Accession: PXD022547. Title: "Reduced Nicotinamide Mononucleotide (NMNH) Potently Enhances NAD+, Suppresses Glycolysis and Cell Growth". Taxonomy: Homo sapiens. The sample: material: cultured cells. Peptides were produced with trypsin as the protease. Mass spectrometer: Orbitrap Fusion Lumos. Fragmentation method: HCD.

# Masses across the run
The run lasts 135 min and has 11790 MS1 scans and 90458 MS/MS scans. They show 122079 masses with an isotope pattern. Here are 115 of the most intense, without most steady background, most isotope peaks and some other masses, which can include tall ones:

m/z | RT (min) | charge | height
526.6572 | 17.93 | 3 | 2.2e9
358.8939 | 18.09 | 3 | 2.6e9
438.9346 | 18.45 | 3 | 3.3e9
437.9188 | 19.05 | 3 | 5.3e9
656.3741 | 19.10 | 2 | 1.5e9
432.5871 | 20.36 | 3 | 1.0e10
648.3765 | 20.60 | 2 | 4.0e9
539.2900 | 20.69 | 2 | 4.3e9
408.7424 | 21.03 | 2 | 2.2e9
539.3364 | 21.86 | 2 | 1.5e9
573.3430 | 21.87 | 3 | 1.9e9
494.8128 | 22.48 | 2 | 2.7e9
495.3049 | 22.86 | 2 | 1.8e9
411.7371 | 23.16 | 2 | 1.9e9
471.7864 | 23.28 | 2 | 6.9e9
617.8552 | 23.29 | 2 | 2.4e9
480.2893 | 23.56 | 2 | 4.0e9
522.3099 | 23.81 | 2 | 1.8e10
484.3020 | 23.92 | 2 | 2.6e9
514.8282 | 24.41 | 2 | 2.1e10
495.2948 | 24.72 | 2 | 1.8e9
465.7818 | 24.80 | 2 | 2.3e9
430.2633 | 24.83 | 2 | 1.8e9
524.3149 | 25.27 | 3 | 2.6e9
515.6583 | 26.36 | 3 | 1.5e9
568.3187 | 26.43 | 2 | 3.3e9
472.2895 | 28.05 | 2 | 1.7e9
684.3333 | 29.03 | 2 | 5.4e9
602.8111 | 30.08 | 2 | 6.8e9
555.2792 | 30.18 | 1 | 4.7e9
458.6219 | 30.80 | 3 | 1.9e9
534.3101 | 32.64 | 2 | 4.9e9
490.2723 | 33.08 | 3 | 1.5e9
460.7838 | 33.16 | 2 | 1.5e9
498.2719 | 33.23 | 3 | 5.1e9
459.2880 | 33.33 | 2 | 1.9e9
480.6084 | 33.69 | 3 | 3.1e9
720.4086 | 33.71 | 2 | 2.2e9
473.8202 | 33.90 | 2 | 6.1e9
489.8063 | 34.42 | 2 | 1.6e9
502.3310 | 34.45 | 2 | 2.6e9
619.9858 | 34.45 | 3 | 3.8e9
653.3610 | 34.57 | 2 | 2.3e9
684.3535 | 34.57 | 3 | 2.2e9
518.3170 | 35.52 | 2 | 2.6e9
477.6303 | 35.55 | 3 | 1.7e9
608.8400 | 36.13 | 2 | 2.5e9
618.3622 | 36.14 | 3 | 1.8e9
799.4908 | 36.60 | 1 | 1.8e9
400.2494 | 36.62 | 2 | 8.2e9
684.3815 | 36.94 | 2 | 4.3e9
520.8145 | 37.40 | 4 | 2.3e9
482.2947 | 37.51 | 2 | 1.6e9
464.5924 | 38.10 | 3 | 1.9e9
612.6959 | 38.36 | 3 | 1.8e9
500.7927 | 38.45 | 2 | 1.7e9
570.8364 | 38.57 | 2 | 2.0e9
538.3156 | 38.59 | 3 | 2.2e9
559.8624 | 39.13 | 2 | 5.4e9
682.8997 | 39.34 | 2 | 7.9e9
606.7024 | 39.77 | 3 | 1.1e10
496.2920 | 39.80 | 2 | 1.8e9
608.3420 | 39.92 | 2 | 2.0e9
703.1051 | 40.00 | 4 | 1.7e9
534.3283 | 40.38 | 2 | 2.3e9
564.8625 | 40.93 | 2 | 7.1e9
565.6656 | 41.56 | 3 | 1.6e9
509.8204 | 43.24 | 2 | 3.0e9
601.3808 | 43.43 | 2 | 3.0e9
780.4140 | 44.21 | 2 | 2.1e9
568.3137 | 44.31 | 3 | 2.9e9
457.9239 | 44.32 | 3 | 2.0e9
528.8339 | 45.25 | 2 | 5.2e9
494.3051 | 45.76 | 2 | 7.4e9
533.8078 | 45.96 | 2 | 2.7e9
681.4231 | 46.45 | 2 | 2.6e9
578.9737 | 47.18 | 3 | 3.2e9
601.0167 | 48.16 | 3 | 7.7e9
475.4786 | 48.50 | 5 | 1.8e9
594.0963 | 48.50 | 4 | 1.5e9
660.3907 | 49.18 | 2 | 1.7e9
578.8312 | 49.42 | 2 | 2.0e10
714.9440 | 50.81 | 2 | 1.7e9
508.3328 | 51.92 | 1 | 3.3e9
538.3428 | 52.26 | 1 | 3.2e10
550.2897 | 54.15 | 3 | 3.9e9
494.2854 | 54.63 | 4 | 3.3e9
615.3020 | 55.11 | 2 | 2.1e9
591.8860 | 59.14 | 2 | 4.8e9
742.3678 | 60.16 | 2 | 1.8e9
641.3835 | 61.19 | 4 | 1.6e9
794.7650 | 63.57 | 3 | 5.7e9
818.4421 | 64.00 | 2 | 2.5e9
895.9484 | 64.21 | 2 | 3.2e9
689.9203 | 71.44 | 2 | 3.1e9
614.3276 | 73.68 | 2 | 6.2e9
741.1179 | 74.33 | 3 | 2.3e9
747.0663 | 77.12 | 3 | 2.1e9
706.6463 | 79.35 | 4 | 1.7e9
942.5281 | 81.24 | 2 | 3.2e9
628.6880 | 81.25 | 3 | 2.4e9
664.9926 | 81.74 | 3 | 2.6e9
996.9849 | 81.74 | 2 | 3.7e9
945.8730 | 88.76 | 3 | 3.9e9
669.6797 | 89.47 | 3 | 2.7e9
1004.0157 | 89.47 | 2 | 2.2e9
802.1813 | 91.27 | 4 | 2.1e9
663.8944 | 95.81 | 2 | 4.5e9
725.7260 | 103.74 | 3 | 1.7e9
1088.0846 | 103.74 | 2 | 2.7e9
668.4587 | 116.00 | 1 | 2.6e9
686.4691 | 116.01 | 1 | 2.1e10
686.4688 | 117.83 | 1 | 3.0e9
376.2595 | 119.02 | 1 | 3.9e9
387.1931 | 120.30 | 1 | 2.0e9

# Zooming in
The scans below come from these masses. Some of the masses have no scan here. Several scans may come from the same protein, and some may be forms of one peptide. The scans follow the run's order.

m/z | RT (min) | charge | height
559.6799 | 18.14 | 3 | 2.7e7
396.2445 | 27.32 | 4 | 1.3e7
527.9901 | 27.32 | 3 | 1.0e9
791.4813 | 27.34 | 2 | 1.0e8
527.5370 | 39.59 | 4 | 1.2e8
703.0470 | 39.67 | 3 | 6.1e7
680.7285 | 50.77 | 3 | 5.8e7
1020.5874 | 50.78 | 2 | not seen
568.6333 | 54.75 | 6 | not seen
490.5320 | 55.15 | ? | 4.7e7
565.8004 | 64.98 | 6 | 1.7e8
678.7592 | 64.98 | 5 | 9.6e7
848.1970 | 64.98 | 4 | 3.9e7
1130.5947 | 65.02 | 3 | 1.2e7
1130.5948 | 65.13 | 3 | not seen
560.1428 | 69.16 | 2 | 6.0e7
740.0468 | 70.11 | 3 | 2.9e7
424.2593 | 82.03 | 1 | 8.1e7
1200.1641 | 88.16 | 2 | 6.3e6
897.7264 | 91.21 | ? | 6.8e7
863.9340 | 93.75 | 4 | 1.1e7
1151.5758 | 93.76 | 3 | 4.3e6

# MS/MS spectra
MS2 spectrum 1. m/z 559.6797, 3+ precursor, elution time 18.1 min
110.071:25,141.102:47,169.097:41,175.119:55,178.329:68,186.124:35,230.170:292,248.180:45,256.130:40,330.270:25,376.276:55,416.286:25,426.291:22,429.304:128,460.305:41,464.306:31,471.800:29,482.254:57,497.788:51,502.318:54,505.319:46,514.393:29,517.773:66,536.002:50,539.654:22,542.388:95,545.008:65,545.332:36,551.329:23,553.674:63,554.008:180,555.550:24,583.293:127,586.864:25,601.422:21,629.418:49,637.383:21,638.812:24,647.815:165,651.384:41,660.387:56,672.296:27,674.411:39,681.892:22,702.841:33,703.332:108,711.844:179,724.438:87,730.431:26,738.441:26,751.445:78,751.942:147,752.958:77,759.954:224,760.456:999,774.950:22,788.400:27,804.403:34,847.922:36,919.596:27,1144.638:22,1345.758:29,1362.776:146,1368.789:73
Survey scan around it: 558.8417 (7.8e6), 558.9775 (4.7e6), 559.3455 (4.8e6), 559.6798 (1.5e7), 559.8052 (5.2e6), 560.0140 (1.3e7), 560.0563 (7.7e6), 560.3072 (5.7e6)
Ranked matches: {"ATNNK[TMT6plex]GK[TMT6plex]EK[TMT6plex]": "unlikely"}
Ion assignments:
ion	m/z
intact tag	230.17
y1	376.28
y4 2+	460.31
y6 3+	464.31
y7 3+	502.32
y2	505.32
y8 3+	536.00
prec-H2O 3+	553.67
prec-NH3 3+	554.01
b7 2+	586.86
b8 2+	651.38
y4	919.60

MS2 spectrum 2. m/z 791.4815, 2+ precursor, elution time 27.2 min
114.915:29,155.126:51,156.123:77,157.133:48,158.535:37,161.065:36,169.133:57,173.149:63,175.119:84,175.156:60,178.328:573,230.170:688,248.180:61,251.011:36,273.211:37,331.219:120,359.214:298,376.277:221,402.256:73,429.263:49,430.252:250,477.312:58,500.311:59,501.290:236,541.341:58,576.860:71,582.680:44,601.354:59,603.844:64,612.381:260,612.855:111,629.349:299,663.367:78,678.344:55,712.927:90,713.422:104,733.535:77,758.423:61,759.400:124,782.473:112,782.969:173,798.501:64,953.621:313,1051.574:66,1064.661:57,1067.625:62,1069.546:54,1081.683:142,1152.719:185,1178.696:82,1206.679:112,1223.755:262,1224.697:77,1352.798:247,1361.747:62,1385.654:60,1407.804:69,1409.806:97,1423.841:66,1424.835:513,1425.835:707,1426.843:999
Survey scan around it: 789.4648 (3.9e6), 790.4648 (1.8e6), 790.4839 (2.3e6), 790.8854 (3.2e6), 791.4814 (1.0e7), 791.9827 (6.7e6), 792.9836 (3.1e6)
Ranked matches: {"[TMT6plex]-EAAQYGK[TMT6plex]K[TMT6plex]": "confident"}
Ion assignments:
ion	m/z
intact tag	230.17
a1	331.22
b1	359.21
y1	376.28
a2	402.26
b2	430.25
y4 2+	477.31
b3	501.29
y5 2+	541.34
y6 2+	576.86
a4	601.35
b7 2+	603.84
y7 2+	612.38
b4	629.35
y2	733.54
prec-H2O 2+	782.47
prec-NH3 2+	782.97
y4	953.62
y5-NH3	1064.66
y5	1081.68
y6	1152.72
a7	1178.70
b7	1206.68
y7	1223.76

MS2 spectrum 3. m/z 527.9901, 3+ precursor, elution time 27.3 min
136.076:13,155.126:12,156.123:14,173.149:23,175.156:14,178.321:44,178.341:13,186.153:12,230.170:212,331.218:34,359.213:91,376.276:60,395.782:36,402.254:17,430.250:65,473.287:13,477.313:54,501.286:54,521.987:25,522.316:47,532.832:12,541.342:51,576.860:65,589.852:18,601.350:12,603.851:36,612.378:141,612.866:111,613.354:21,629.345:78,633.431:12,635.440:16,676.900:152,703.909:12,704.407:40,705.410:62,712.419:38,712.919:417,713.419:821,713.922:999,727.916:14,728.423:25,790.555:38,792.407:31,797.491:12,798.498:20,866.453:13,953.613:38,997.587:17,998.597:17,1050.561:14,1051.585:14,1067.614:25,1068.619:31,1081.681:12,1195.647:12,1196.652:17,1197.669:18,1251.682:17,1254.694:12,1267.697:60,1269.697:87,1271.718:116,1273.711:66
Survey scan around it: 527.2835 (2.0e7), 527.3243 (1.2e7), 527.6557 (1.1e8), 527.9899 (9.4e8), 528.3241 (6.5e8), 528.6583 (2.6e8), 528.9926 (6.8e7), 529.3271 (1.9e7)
Same neutral mass as scan 2, at another charge and at about the same time. Recurring here: scan 2's b7 2+, y1, y4, y4 2+, y5, y5 2+, y6 2+ and y7 2+.
Ranked matches: {"[TMT6plex]-EAAQYGK[TMT6plex]K[TMT6plex]": "confident"}
Ion assignments:
ion	m/z
immonium Y	136.08
intact tag	230.17
a1	331.22
b1	359.21
y1	376.28
y3 2+	395.78
a2	402.25
b2	430.25
a3	473.29
y4 2+	477.31
b3	501.29
prec-H2O 3+	521.99
prec-NH3 3+	522.32
y5-NH3 2+	532.83
y5 2+	541.34
y6 2+	576.86
a4	601.35
b7 2+	603.85
y7 2+	612.38
b4	629.35
y3	790.56
b5	792.41
y4	953.61
y5	1081.68

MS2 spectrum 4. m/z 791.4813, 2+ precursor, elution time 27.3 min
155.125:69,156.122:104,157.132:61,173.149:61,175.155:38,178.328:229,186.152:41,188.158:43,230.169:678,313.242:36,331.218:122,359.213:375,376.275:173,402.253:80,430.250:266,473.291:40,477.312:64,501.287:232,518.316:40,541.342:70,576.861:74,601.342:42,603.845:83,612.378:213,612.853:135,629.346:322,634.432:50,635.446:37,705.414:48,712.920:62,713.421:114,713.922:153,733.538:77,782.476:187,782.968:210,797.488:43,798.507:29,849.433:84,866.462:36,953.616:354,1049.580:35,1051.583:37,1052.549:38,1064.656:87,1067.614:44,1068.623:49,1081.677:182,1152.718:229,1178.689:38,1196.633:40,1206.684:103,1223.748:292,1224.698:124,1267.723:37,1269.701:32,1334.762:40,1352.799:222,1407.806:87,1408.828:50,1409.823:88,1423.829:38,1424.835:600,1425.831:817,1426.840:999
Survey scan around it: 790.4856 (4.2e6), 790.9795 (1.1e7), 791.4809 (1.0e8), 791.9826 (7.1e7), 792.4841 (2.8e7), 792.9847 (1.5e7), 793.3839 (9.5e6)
The same precursor as scan 2 and at about the same time. Recurring here: scan 2's y4, y4 2+, y5, y5 2+, y6, y6 2+, y7 and y7 2+.
Ranked matches: {"[TMT6plex]-EAAQYGK[TMT6plex]K[TMT6plex]": "confident"}
Ion assignments:
ion	m/z
intact tag	230.17
a1	331.22
b1	359.21
y1	376.28
a2	402.25
b2	430.25
a3	473.29
y4 2+	477.31
b3	501.29
y5 2+	541.34
y6 2+	576.86
b7 2+	603.85
y7 2+	612.38
b4	629.35
y2	733.54
prec-H2O 2+	782.48
prec-NH3 2+	782.97
b6	849.43
y4	953.62
y5-NH3	1064.66
y5	1081.68
y6	1152.72
a7	1178.69
b7	1206.68
y7	1223.75

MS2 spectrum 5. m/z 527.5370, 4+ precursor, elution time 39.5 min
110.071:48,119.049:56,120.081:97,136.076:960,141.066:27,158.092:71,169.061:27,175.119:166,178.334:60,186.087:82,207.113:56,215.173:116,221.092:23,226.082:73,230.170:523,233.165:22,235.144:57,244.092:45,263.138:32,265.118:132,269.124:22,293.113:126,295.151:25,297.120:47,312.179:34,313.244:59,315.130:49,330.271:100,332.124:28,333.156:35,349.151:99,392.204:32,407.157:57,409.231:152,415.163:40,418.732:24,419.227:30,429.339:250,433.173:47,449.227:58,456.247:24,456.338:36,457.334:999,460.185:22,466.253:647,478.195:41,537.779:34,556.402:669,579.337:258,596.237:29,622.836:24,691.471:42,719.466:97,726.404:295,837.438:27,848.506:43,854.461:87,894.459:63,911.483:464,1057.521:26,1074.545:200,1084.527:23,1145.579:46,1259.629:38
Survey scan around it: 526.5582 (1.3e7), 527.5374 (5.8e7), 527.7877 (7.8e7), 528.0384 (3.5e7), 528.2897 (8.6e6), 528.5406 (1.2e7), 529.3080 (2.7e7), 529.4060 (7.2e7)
Ranked matches: {"[TMT6plex]-KVVYENAYGQFIGPHR": "probable", "K[TMT6plex]VVYENAYGQFIGPHR": "unlikely"}
Ion assignments under the best match:
ion	m/z
immonium H	110.07
immonium F	120.08
immonium Y	136.08
y1-NH3	158.09
y1	175.12
NA internal	186.09
YG internal	221.09
EN-H2O internal	226.08
intact tag	230.17
VY-CO internal	235.14
EN internal	244.09
VY internal	263.14
YE-CO internal	265.12
YE internal	293.11
y2-NH3	295.15
ENA-H2O internal	297.12
y2	312.18
ENA internal	315.13
a1	330.27
GQF internal	333.16
NAY internal	349.15
y3-NH3	392.20
YEN internal	407.16
y3	409.23
y7-NH3 2+	419.23
a2	429.34
y4-NH3	449.23
y8 2+	456.25
b2	457.33
y4	466.25
YENA internal	478.20
y9 2+	537.78
b3	556.40
y5	579.34
a4	691.47
b4	719.47
y6	726.40
y7-NH3	837.44
b5	848.51
y7	854.46
y8-NH3	894.46
y8	911.48
y9-NH3	1057.52
y9	1074.55
y10	1145.58
y11	1259.63

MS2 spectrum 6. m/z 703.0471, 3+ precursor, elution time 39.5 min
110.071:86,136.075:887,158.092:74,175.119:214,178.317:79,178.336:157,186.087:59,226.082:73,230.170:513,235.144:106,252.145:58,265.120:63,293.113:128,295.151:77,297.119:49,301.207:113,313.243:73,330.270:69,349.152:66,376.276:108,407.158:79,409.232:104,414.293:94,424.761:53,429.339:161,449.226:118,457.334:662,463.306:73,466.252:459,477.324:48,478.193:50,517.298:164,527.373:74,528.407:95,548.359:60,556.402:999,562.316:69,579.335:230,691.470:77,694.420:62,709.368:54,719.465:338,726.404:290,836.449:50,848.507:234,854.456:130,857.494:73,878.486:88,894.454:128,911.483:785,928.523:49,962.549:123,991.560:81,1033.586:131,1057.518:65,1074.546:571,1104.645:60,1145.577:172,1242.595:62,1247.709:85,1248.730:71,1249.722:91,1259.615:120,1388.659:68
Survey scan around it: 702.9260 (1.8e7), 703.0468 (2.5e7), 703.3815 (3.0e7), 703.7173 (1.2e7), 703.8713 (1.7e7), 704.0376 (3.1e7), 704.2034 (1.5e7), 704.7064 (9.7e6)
The same neutral mass as scan 5, at another charge and at about the same time. A modification may sit on another residue here, which would move the fragments between the two sites. Recurring here: that scan's y4, y5, y6, y7, y8, y9, y10 and y11.
Ranked matches: {"K[TMT6plex]VVYENAYGQFIGPHR": "probable", "[TMT6plex]-KVVYENAYGQFIGPHR": "unlikely"}
Ion assignments under the best match:
ion	m/z
immonium H	110.07
immonium Y	136.08
y1-NH3	158.09
y1	175.12
NA internal	186.09
intact tag	230.17
YE-CO internal	265.12
YE internal	293.11
y2-NH3	295.15
a1	330.27
NAY internal	349.15
YEN internal	407.16
y3	409.23
b5 2+	424.76
a2	429.34
y4-NH3	449.23
b2	457.33
y4	466.25
YENA internal	478.19
b7 2+	517.30
a3	528.41
b3	556.40
y5-NH3	562.32
y5	579.34
a4	691.47
y6-NH3	709.37
b4	719.47
y6	726.40
b5	848.51
y7	854.46
y8-NH3	894.45
y8	911.48
b6	962.55
b7	1033.59
y9-NH3	1057.52
y9	1074.55
y10	1145.58
y11-NH3	1242.60
y11	1259.62
y12	1388.66

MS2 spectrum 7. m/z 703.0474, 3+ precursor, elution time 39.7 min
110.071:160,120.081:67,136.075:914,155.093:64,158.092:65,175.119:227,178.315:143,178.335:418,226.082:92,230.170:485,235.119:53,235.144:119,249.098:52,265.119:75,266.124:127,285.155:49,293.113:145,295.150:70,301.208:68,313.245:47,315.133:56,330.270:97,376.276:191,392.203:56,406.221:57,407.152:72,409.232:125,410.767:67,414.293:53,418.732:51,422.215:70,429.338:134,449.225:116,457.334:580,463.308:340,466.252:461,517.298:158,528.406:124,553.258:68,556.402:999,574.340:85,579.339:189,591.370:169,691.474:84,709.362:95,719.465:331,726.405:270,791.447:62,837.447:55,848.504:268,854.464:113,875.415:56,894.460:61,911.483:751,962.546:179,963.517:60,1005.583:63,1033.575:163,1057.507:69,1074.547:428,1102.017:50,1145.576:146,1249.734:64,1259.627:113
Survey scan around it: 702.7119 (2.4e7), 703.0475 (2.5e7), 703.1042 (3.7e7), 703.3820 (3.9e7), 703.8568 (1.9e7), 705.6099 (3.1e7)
Same precursor as scan 6 and at about the same time. Shared peaks include that scan's y4, y5, y6, y7, y8, y9, y10 and y11.
Ranked matches: {"K[TMT6plex]VVYENAYGQFIGPHR": "probable", "[TMT6plex]-KVVYENAYGQFIGPHR": "unlikely"}
Ion assignments under the best match:
ion	m/z
immonium H	110.07
immonium F	120.08
immonium Y	136.08
y1-NH3	158.09
y1	175.12
intact tag	230.17
PH internal	235.12
YE-CO internal	265.12
YE internal	293.11
y2-NH3	295.15
a1	330.27
y3-NH3	392.20
y3	409.23
a2	429.34
y4-NH3	449.23
b2	457.33
y4	466.25
b7 2+	517.30
a3	528.41
b3	556.40
y5	579.34
a4	691.47
b4	719.47
y6	726.41
b5	848.50
y7	854.46
y8-NH3	894.46
y8	911.48
b6	962.55
y9	1074.55
y10	1145.58
y11	1259.63

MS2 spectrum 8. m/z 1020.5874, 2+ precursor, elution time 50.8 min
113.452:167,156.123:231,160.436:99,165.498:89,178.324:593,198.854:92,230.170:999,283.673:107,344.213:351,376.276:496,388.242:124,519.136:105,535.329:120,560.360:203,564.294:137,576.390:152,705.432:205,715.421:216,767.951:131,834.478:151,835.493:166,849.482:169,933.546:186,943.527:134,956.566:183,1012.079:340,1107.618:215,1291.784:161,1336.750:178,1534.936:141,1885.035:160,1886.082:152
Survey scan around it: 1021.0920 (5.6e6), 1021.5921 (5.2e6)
Ranked matches: {"[TMT6plex]-NYGWK[TMT6plex]VEETVK[TMT6plex]": "confident"}
Ion assignments:
ion	m/z
intact tag	230.17
b1	344.21
y1	376.28
b3	564.29
y3	576.39
y4	705.43
K[TMT6plex]VEE internal	715.42
y5	834.48
y6	933.55
prec-NH3 2+	1012.08
b5	1107.62

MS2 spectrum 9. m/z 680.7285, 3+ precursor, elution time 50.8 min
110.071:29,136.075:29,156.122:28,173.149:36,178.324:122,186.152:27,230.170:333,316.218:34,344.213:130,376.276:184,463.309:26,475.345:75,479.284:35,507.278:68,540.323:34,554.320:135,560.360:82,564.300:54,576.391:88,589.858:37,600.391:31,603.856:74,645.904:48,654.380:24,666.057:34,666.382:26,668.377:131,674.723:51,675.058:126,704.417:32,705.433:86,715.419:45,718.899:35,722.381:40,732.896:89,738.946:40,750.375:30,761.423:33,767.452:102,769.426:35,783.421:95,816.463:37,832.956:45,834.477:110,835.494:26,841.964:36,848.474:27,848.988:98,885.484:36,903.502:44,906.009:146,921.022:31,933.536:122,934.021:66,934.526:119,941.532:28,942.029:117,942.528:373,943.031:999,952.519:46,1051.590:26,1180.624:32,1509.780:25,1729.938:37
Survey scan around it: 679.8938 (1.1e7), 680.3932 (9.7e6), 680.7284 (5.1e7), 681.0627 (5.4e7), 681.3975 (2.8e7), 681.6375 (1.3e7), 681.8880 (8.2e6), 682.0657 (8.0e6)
Same neutral mass as scan 8, in a different charge state and at about the same time. Shared peaks include scan 8's b1, b3, y1, y3, y4, y5 and y6.
Ranked matches: {"[TMT6plex]-NYGWK[TMT6plex]VEETVK[TMT6plex]": "confident"}
Ion assignments:
ion	m/z
immonium Y	136.08
intact tag	230.17
a1	316.22
b1	344.21
y1	376.28
y2	475.35
a2	479.28
b2	507.28
b5 2+	554.32
b3	564.30
y3	576.39
b6 2+	603.86
y7 2+	645.90
b7 2+	668.38
prec-H2O 3+	674.72
prec-NH3 3+	675.06
y4	705.43
K[TMT6plex]VEE internal	715.42
a4	722.38
b8 2+	732.90
y8 2+	738.95
b4	750.38
y9 2+	767.45
b9 2+	783.42
y5-H2O	816.46
b10 2+	832.96
y5	834.48
y10 2+	848.99
y6	933.54

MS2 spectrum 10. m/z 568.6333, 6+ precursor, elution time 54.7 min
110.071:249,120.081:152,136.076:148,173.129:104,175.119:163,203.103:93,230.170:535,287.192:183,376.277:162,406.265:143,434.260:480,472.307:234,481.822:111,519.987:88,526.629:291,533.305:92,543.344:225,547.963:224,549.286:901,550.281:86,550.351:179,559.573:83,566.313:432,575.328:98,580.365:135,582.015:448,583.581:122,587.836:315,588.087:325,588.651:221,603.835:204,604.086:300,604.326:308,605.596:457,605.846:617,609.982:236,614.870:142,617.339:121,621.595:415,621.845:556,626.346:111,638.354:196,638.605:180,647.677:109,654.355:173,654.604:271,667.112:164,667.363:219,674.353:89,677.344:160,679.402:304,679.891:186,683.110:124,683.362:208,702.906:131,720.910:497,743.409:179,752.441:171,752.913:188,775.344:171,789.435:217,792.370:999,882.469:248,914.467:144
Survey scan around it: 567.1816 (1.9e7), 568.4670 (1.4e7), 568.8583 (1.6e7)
Ranked matches: {"[TMT6plex]-GFDQDMANK[TMT6plex]IGEHM[Oxidation]EEHGIK[TMT6plex]FIR at M+1": "probable"}
Ion assignments:
ion	m/z
immonium H	110.07
immonium F	120.08
y1	175.12
intact tag	230.17
b1	287.19
a2	406.27
b2	434.26
y6 2+	481.82
ANK[TMT6plex] internal	543.34
y11 3+	547.96
b3	549.29
y7 2+	550.35
y13 3+	609.98
y8 2+	614.87
y14 3+	647.68
b4	677.34
y9 2+	679.40
y10-CH4SO 2+	720.91
y10 2+	752.91
b5-NH3	775.34
b5	792.37
y13-CH4SO 2+	882.47
y13 2+	914.47

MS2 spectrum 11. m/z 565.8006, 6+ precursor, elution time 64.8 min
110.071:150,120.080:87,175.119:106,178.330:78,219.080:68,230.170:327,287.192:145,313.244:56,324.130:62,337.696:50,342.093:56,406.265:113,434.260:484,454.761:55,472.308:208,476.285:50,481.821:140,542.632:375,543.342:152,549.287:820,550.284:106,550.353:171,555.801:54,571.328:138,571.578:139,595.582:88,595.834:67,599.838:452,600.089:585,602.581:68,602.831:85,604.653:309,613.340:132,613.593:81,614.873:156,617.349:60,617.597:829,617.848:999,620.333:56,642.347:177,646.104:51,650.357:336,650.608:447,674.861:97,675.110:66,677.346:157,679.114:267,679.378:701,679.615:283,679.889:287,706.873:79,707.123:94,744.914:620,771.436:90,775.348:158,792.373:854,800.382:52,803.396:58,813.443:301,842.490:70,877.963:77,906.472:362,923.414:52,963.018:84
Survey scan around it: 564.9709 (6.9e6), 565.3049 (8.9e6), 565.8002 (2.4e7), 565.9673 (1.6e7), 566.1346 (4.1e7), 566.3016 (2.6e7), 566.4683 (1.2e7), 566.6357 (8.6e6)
Ranked matches: {"[TMT6plex]-GFDQDMANK[TMT6plex]IGEHMEEHGIK[TMT6plex]FIR": "confident"}
Ion assignments:
ion	m/z
immonium H	110.07
immonium F	120.08
y1	175.12
intact tag	230.17
b1	287.19
GEH internal	324.13
a2	406.27
b2	434.26
NK[TMT6plex] internal	472.31
y6 2+	481.82
y11 3+	542.63
ANK[TMT6plex] internal	543.34
b3	549.29
y7 2+	550.35
y13 3+	604.65
y8 2+	614.87
y14 3+	642.35
b4	677.35
y10 2+	744.91
b5-NH3	775.35
b5	792.37
y11 2+	813.44
y12 2+	877.96
y13 2+	906.47
b6	923.41
y14 2+	963.02

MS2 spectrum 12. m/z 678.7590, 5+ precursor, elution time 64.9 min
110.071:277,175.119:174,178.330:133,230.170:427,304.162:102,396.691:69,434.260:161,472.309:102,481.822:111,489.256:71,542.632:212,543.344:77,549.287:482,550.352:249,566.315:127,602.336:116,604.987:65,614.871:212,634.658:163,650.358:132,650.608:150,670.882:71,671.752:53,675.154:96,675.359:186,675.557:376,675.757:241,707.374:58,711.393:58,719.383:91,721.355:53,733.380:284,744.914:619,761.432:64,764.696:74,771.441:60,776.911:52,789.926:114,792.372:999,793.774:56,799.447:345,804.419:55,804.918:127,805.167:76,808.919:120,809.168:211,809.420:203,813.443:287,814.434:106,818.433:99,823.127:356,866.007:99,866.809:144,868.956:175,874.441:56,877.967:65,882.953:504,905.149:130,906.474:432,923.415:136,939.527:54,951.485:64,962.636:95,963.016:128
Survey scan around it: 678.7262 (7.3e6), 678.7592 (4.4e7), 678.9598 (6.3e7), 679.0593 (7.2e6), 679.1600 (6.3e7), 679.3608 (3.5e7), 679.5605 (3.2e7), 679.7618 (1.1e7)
Same neutral mass as scan 11, in a different charge state and at about the same time. Recurring here: that scan's y7 2+, y8 2+, y10 2+, y11 2+, y11 3+, y12 2+, y13 2+ and y14 2+.
Ranked matches: {"[TMT6plex]-GFDQDMANK[TMT6plex]IGEHMEEHGIK[TMT6plex]FIR": "confident"}
Ion assignments:
ion	m/z
immonium H	110.07
y1	175.12
intact tag	230.17
b2	434.26
NK[TMT6plex] internal	472.31
y6 2+	481.82
y11 3+	542.63
ANK[TMT6plex] internal	543.34
b3	549.29
y7 2+	550.35
y8 2+	614.87
b13 3+	634.66
y9-NH3 2+	670.88
prec-H2O 5+	675.15
prec-NH3 5+	675.36
prec-NH3 5+ isotope	675.56
prec-NH3 5+ 2nd isotope	675.76
b15 3+	721.36
b9 2+	733.38
y10 2+	744.91
y15 3+	761.43
b10 2+	789.93
b5	792.37
y16 3+	799.45
b11-H2O 2+	809.42
y11 2+	813.44
b11 2+	818.43
y17 3+	823.13
y18 3+	866.81
y12-H2O 2+	868.96
b12-NH3 2+	874.44
y12 2+	877.97
b12 2+	882.95
y19 3+	905.15
y13 2+	906.47
b6	923.42
b13 2+	951.49
y6	962.64
y14 2+	963.02

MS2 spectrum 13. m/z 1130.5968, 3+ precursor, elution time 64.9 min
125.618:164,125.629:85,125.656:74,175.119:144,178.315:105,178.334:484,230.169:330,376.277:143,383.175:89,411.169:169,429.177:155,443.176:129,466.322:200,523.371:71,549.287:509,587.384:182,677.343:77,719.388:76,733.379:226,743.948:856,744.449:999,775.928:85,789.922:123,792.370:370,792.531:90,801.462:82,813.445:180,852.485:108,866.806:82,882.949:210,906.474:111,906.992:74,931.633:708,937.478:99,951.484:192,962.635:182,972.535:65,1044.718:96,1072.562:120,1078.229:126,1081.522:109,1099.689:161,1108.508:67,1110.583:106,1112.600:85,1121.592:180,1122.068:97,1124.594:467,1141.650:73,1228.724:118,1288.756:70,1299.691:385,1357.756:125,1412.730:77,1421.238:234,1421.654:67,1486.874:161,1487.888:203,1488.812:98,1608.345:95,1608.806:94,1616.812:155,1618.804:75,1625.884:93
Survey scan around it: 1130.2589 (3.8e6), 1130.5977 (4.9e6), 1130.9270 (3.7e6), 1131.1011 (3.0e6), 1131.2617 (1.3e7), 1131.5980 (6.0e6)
The same neutral mass as scan 11, at another charge and at about the same time. Shared peaks include that scan's b3, b4, b5, y1, y11 2+ and y13 2+.
Ranked matches: {"[TMT6plex]-GFDQDMANK[TMT6plex]IGEHMEEHGIK[TMT6plex]FIR": "confident"}
Ion assignments:
ion	m/z
y1	175.12
intact tag	230.17
b3	549.29
b4	677.34
b9 2+	733.38
b10 2+	789.92
b5	792.37
y4	792.53
y11 2+	813.45
b12 2+	882.95
y13 2+	906.47
b13 2+	951.48
y6	962.64
b15 2+	1081.52
y7	1099.69
b8	1108.51
prec-H2O 3+	1124.59
y15 2+	1141.65
y8	1228.72
y18 2+	1299.69
y9	1357.76
y20-NH3 2+	1412.73
y20 2+	1421.24
y10	1488.81
b22 2+	1608.35
b11-NH3	1618.80
y11	1625.88

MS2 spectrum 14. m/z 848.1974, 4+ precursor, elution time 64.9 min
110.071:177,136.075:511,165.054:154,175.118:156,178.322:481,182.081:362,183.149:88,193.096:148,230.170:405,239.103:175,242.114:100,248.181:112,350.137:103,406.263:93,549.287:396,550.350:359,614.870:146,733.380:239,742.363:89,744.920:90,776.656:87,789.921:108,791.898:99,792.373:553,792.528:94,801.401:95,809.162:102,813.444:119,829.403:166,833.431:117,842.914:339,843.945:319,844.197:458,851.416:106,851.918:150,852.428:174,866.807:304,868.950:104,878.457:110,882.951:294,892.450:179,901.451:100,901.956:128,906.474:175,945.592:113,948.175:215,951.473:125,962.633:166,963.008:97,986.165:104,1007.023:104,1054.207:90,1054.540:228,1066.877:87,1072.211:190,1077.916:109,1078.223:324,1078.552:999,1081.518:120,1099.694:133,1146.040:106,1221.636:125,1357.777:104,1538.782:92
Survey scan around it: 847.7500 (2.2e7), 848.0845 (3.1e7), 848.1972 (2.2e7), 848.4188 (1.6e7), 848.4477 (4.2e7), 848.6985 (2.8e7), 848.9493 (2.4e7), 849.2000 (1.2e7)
The same neutral mass as scan 11, at another charge and at about the same time. Recurring here: scan 11's b5, y1, y7 2+, y8 2+, y10 2+, y11 2+, y13 2+ and y14 2+.
Ranked matches: {"[TMT6plex]-GFDQDMANK[TMT6plex]IGEHMEEHGIK[TMT6plex]FIR": "confident"}
Ion assignments:
ion	m/z
immonium H	110.07
y1	175.12
intact tag	230.17
a2	406.26
b3	549.29
y7 2+	550.35
y8 2+	614.87
b9 2+	733.38
y10 2+	744.92
y22 4+	776.66
b10 2+	789.92
b5	792.37
y4	792.53
y11 2+	813.44
prec-NH3 4+	843.95
prec-NH3 4+ isotope	844.20
y18 3+	866.81
y12-H2O 2+	868.95
b12 2+	882.95
y13 2+	906.47
b13 2+	951.47
y6	962.63
y14 2+	963.01
y21 3+	986.17
b15 2+	1081.52
y7	1099.69
b16 2+	1146.04
y9	1357.78

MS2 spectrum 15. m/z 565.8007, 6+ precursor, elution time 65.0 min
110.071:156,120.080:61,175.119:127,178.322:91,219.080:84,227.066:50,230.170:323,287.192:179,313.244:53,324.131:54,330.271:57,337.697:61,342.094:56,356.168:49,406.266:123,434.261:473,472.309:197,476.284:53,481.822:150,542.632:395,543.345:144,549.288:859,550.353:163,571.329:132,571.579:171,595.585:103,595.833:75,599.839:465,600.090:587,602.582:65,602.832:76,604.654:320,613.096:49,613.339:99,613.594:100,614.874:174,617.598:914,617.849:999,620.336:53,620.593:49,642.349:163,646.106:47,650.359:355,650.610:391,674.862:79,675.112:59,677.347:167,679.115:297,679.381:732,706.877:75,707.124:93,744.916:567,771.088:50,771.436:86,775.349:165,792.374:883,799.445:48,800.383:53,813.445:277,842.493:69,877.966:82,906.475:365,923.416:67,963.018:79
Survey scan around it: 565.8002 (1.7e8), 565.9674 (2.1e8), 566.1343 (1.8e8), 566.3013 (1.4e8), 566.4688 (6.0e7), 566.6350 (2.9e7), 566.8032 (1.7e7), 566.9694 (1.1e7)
Same neutral mass as scan 14, at another charge and at about the same time. Shared peaks include that scan's b5, y1, y7 2+, y8 2+, y10 2+, y11 2+, y13 2+ and y14 2+.
Ranked matches: {"[TMT6plex]-GFDQDMANK[TMT6plex]IGEHMEEHGIK[TMT6plex]FIR": "confident"}
Ion assignments:
ion	m/z
immonium H	110.07
immonium F	120.08
y1	175.12
intact tag	230.17
b1	287.19
GEH internal	324.13
a2	406.27
b2	434.26
NK[TMT6plex] internal	472.31
y6 2+	481.82
y11 3+	542.63
ANK[TMT6plex] internal	543.35
b3	549.29
y7 2+	550.35
y13 3+	604.65
y8 2+	614.87
y14 3+	642.35
b4	677.35
y10 2+	744.92
b5-NH3	775.35
b5	792.37
y16 3+	799.45
y11 2+	813.45
y12 2+	877.97
y13 2+	906.48
b6	923.42
y14 2+	963.02

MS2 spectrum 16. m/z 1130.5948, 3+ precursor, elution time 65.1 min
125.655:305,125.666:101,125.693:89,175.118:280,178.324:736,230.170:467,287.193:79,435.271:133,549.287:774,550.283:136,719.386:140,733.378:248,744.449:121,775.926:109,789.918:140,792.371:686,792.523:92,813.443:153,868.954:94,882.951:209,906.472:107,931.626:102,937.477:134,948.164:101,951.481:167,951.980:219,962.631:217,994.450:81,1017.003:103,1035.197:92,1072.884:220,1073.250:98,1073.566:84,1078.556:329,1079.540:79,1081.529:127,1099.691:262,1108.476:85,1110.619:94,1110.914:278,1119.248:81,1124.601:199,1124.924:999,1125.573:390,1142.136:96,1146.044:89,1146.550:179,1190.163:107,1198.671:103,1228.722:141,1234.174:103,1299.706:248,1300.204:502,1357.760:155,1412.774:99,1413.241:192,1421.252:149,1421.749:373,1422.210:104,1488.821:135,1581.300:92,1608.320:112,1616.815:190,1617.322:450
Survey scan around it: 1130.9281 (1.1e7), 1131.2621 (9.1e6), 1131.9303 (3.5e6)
Same neutral mass as scan 15, at another charge and at about the same time. The peaks in common include that scan's b1, b3, b5, y1, y11 2+ and y13 2+.
Ranked matches: {"[TMT6plex]-GFDQDMANK[TMT6plex]IGEHMEEHGIK[TMT6plex]FIR": "confident"}
Ion assignments:
ion	m/z
y1	175.12
intact tag	230.17
b1	287.19
y3	435.27
b3	549.29
b9 2+	733.38
b10 2+	789.92
b5	792.37
y4	792.52
y11 2+	813.44
y12-H2O 2+	868.95
b12 2+	882.95
y13 2+	906.47
b13 2+	951.48
b13 2+ isotope	951.98
y6	962.63
b7	994.45
b14 2+	1017.00
y22 3+	1035.20
b15 2+	1081.53
y7	1099.69
prec-H2O 3+	1124.60
prec-NH3 3+	1124.92
b16 2+	1146.04
b16 2+ isotope	1146.55
y16-NH3 2+	1190.16
y16 2+	1198.67
y8	1228.72
y17 2+	1234.17
y18 2+	1299.71
y18 2+ isotope	1300.20
y9	1357.76
y20 2+	1421.25
y20 2+ isotope	1421.75
y10	1488.82
b22 2+	1608.32

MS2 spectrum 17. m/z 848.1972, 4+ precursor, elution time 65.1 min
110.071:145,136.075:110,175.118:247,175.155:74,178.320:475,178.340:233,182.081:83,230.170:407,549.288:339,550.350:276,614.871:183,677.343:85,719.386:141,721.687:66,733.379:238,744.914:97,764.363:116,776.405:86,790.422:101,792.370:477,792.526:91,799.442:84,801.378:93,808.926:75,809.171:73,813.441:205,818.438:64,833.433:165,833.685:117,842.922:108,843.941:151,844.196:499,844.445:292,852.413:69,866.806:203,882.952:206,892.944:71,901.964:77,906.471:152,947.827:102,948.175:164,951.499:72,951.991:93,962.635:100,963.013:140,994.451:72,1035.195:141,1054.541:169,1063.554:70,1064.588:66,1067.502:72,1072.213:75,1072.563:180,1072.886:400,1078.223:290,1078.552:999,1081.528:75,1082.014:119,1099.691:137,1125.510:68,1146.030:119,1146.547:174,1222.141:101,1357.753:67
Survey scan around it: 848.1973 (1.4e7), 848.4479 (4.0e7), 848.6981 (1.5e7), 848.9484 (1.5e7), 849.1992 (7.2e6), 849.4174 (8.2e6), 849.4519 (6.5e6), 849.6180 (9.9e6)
Same neutral mass as scan 11, in a different charge state and at about the same time. The peaks in common include scan 11's b5, y1, y7 2+, y8 2+, y10 2+, y11 2+, y13 2+ and y14 2+.
Ranked matches: {"[TMT6plex]-GFDQDMANK[TMT6plex]IGEHMEEHGIK[TMT6plex]FIR": "confident"}
Ion assignments:
ion	m/z
immonium H	110.07
y1	175.12
intact tag	230.17
b3	549.29
y7 2+	550.35
y8 2+	614.87
b4	677.34
b9 2+	733.38
y10 2+	744.91
b16 3+	764.36
b5	792.37
y4	792.53
y16 3+	799.44
y11 2+	813.44
b11 2+	818.44
prec-NH3 4+	843.94
prec-NH3 4+ isotope	844.20
prec-NH3 4+ 2nd isotope	844.45
y18 3+	866.81
b12 2+	882.95
y13 2+	906.47
y20 3+	947.83
y6	962.64
y14 2+	963.01
b7	994.45
y22 3+	1035.20
b22 3+	1072.56
b15 2+	1081.53
y7	1099.69
b16 2+	1146.03

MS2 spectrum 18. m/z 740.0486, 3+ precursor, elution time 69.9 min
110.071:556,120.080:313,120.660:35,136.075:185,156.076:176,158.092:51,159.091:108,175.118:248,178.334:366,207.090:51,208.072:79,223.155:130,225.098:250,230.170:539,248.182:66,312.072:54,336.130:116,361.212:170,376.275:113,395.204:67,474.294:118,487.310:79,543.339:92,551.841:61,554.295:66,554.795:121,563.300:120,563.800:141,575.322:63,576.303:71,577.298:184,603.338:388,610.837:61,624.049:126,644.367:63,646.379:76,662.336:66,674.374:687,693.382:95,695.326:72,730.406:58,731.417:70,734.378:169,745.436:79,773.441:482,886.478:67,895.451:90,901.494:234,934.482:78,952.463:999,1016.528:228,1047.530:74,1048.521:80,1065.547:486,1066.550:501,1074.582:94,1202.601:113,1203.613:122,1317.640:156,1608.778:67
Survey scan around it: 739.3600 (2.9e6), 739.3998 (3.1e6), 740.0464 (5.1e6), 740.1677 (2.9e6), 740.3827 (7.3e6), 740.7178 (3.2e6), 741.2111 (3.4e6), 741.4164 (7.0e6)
Ranked matches: {"[TMT6plex]-MIEAVQN[Deamidated]HIGSLNWGYR": "confident"}
Ion assignments:
ion	m/z
immonium H	110.07
immonium Y	136.08
y1-NH3	158.09
immonium W	159.09
y1	175.12
intact tag	230.17
b1	361.21
y3	395.20
b2	474.29
b8 2+	577.30
b3	603.34
a4	646.38
b4	674.37
y5	695.33
prec-NH3 3+	734.38
b5	773.44
y7	895.45
b6	901.49
y8	952.46
b7	1016.53
y9-H2O	1047.53
y9-NH3	1048.52
y9	1065.55
y9 isotope	1066.55
y10	1202.60
y10 isotope	1203.61
y11	1317.64

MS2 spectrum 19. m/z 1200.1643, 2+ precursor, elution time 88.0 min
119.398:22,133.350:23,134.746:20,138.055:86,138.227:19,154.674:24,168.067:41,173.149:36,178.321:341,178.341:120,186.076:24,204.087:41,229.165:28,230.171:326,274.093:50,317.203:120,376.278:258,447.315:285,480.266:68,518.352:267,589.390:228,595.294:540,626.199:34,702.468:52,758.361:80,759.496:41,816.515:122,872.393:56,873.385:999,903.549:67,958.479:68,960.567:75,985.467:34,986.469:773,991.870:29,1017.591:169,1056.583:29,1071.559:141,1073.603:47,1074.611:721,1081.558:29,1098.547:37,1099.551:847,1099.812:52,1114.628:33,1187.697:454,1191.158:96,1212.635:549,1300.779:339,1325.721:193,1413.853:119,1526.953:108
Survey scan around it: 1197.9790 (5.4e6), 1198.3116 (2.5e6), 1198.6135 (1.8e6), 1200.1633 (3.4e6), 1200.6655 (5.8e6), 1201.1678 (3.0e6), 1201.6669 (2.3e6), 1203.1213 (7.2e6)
Ranked matches: {"[TMT6plex]-SYDYDLIIIGGGSGGLAAAK[TMT6plex]": "confident"}
Ion assignments:
ion	m/z
intact tag	230.17
b1	317.20
y1	376.28
y2	447.32
b2	480.27
y3	518.35
y4	589.39
b3	595.29
y5	702.47
b4	758.36
y6	759.50
y7	816.52
b5	873.39
y8	903.55
a6	958.48
y9	960.57
b6	986.47
y10	1017.59
a7	1071.56
y11	1074.61
b7	1099.55
y12	1187.70
prec-H2O 2+	1191.16
b8	1212.64
y13	1300.78
b9	1325.72
y14	1413.85
y15	1526.95

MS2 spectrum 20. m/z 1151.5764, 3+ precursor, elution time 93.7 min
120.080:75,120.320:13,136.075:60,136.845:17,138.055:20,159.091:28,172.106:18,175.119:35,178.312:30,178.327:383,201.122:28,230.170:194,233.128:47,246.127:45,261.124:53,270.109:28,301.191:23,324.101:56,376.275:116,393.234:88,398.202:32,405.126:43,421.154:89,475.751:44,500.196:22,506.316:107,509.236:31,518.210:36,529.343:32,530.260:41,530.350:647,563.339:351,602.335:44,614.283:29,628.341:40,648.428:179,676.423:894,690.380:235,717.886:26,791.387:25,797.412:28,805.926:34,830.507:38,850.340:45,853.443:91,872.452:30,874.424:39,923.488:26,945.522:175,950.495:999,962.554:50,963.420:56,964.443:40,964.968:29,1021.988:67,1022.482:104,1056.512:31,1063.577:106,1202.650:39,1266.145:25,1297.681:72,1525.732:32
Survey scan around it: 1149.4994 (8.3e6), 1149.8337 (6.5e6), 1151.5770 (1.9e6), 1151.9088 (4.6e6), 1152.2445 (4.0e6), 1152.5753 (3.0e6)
Ranked matches: {"YLGIPGDK[TMT6plex]EYC[Carbamidomethyl]ISSDDLFSLPYC[Carbamidomethyl]PGK[TMT6plex]": "probable"}
Ion assignments:
ion	m/z
immonium F	120.08
immonium Y	136.08
intact tag	230.17
PGD internal	270.11
y1	376.28
SSDD internal	405.13
PYC[Carbamidomethyl] internal	421.15
y6 2+	475.75
PYC[Carbamidomethyl]P internal	518.21
y3	530.35
DK[TMT6plex]E internal	602.34
y4	690.38
y5	853.44
y6	950.50
b16 2+	1021.99
b16 2+ isotope	1022.48
y7	1063.58
b9	1202.65
y9	1297.68

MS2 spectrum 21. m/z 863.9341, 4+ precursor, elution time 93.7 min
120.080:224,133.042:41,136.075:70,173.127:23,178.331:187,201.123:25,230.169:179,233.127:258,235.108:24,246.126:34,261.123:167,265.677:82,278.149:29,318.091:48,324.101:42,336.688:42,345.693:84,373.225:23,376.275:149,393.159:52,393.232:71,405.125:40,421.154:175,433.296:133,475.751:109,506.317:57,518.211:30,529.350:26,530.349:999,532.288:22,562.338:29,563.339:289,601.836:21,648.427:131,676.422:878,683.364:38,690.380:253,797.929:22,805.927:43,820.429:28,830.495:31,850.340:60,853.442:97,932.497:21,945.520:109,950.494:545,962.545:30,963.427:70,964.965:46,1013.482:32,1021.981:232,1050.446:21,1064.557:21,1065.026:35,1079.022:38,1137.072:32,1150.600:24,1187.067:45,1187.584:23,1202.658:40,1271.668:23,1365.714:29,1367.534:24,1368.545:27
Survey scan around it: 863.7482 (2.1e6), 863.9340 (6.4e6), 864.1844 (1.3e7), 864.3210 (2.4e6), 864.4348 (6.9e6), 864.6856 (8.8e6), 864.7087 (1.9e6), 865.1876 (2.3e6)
Same neutral mass as scan 20, in a different charge state and at about the same time. Recurring here: that scan's b9, b16 2+, y1, y3, y4, y5, y6 and y6 2+.
Ranked matches: {"YLGIPGDK[TMT6plex]EYC[Carbamidomethyl]ISSDDLFSLPYC[Carbamidomethyl]PGK[TMT6plex]": "probable"}
Ion assignments:
ion	m/z
immonium F	120.08
immonium C(cam)	133.04
immonium Y	136.08
IS-CO internal	173.13
IS internal	201.12
intact tag	230.17
PY-CO internal	233.13
FS internal	235.11
PY internal	261.12
y3 2+	265.68
SDD internal	318.09
YC[Carbamidomethyl] internal	324.10
y4 2+	345.69
y1	376.28
SSDD internal	405.13
PYC[Carbamidomethyl] internal	421.15
y2	433.30
y6 2+	475.75
y3	530.35
y7 2+	532.29
b9 2+	601.84
b10 2+	683.36
y4	690.38
y5	853.44
y6	950.49
b16 2+	1021.98
y8	1150.60
b19-NH3 2+	1187.07
b9	1202.66
b10	1365.71

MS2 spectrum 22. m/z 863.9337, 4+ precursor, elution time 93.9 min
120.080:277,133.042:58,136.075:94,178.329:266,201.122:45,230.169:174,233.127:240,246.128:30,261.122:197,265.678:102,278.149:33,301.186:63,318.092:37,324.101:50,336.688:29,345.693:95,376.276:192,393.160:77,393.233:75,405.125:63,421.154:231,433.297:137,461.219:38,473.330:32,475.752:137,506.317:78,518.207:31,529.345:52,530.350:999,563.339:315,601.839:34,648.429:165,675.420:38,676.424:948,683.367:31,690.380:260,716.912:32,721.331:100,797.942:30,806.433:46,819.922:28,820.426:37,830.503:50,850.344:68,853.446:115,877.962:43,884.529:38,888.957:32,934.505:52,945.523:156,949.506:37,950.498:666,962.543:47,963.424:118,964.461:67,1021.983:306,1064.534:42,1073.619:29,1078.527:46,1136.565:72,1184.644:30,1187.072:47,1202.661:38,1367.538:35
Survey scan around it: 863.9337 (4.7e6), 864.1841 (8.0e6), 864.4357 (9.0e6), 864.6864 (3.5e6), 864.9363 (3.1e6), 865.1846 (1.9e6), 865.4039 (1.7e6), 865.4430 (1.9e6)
Same precursor as scan 21 and at about the same time. The peaks in common include scan 21's y2, y3, y3 2+, y4, y4 2+, y5, y6 and y6 2+.
Ranked matches: {"YLGIPGDK[TMT6plex]EYC[Carbamidomethyl]ISSDDLFSLPYC[Carbamidomethyl]PGK[TMT6plex]": "confident"}
Ion assignments:
ion	m/z
immonium F	120.08
immonium C(cam)	133.04
immonium Y	136.08
IS internal	201.12
intact tag	230.17
PY-CO internal	233.13
PY internal	261.12
y3 2+	265.68
SDD internal	318.09
YC[Carbamidomethyl] internal	324.10
y4 2+	345.69
y1	376.28
SSDD internal	405.13
PYC[Carbamidomethyl] internal	421.15
y2	433.30
y6 2+	475.75
PYC[Carbamidomethyl]P internal	518.21
y3	530.35
b9 2+	601.84
b10 2+	683.37
y4	690.38
b12 2+	819.92
b12 2+ isotope	820.43
y5	853.45
y6	950.50
b15 2+	964.46
b16 2+	1021.98
b8	1073.62
b17 2+	1078.53
b9-H2O	1184.64
b19-NH3 2+	1187.07
b9	1202.66

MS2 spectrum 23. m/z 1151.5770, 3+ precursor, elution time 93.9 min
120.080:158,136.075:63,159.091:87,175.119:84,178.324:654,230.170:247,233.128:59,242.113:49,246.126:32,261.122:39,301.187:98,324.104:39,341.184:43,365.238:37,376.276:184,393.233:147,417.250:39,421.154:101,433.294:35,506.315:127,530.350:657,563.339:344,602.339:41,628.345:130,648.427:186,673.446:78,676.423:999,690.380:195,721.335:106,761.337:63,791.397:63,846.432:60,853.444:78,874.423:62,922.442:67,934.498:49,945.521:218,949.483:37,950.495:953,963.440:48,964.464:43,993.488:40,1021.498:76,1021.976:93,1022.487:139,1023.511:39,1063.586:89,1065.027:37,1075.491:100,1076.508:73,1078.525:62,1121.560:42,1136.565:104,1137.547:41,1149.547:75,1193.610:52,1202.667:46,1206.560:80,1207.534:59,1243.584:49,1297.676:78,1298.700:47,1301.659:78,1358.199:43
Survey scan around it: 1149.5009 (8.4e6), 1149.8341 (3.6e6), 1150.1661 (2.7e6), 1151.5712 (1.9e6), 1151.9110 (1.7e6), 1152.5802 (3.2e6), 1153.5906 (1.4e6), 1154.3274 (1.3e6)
Same precursor as scan 20 and at about the same time. Recurring here: scan 20's b16 2+, y1, y3, y4, y5, y6, y7 and y9.
Ranked matches: {"YLGIPGDK[TMT6plex]EYC[Carbamidomethyl]ISSDDLFSLPYC[Carbamidomethyl]PGK[TMT6plex]": "probable"}
Ion assignments:
ion	m/z
immonium F	120.08
immonium Y	136.08
intact tag	230.17
y1	376.28
PYC[Carbamidomethyl] internal	421.15
y2	433.29
y3	530.35
DK[TMT6plex]E internal	602.34
y4	690.38
y5	853.44
y6	950.50
b15 2+	964.46
b16 2+	1021.98
b16 2+ isotope	1022.49
y7	1063.59
b17 2+	1078.53
b9	1202.67
y9	1297.68

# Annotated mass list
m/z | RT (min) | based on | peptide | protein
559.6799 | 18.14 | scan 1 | ATNNK[TMT6plex]GK[TMT6plex]EK[TMT6plex] (only a guess) | TXNRD1, if the peptide is right
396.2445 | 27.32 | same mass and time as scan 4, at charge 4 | [TMT6plex]-EAAQYGK[TMT6plex]K[TMT6plex] | TXNRD1
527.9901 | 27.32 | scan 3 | [TMT6plex]-EAAQYGK[TMT6plex]K[TMT6plex] | TXNRD1
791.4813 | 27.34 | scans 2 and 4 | [TMT6plex]-EAAQYGK[TMT6plex]K[TMT6plex] | TXNRD1
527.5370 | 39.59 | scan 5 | [TMT6plex]-KVVYENAYGQFIGPHR (site uncertain) | TXNRD1
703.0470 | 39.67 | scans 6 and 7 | K[TMT6plex]VVYENAYGQFIGPHR (site uncertain) | TXNRD1
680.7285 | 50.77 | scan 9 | [TMT6plex]-NYGWK[TMT6plex]VEETVK[TMT6plex] | TXNRD1
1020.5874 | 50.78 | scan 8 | [TMT6plex]-NYGWK[TMT6plex]VEETVK[TMT6plex] | TXNRD1
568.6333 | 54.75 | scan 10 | [TMT6plex]-GFDQDMANK[TMT6plex]IGEHM[Oxidation]EEHGIK[TMT6plex]FIR at M+1 | TXNRD1
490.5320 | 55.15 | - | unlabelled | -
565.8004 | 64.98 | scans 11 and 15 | [TMT6plex]-GFDQDMANK[TMT6plex]IGEHMEEHGIK[TMT6plex]FIR | TXNRD1
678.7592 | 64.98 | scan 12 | [TMT6plex]-GFDQDMANK[TMT6plex]IGEHMEEHGIK[TMT6plex]FIR | TXNRD1
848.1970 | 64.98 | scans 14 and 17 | [TMT6plex]-GFDQDMANK[TMT6plex]IGEHMEEHGIK[TMT6plex]FIR | TXNRD1
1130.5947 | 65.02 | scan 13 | [TMT6plex]-GFDQDMANK[TMT6plex]IGEHMEEHGIK[TMT6plex]FIR | TXNRD1
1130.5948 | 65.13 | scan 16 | [TMT6plex]-GFDQDMANK[TMT6plex]IGEHMEEHGIK[TMT6plex]FIR | TXNRD1
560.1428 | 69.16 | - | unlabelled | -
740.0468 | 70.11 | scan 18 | [TMT6plex]-MIEAVQN[Deamidated]HIGSLNWGYR | TXNRD1
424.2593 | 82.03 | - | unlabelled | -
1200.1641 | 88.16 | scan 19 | [TMT6plex]-SYDYDLIIIGGGSGGLAAAK[TMT6plex] | TXNRD1
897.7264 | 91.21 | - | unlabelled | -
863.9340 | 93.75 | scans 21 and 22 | YLGIPGDK[TMT6plex]EYC[Carbamidomethyl]ISSDDLFSLPYC[Carbamidomethyl]PGK[TMT6plex] | TXNRD1
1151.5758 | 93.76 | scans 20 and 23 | YLGIPGDK[TMT6plex]EYC[Carbamidomethyl]ISSDDLFSLPYC[Carbamidomethyl]PGK[TMT6plex] | TXNRD1

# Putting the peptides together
- Scans 2, 3, 4, 5, 6, 7, 8, 9, 10, 11, 12, 13, 14, 15, 16, 17, 18, 19, 20, 21, 22 and 23: 7 peptides of Thioredoxin reductase 1, cytoplasmic (TXNRD1, Q16881). These scans cover residues 160-187, 235-245, 251-267, 274-289, 317-342 and 377-399 of its 649 residues. Scan 1 may belong here too.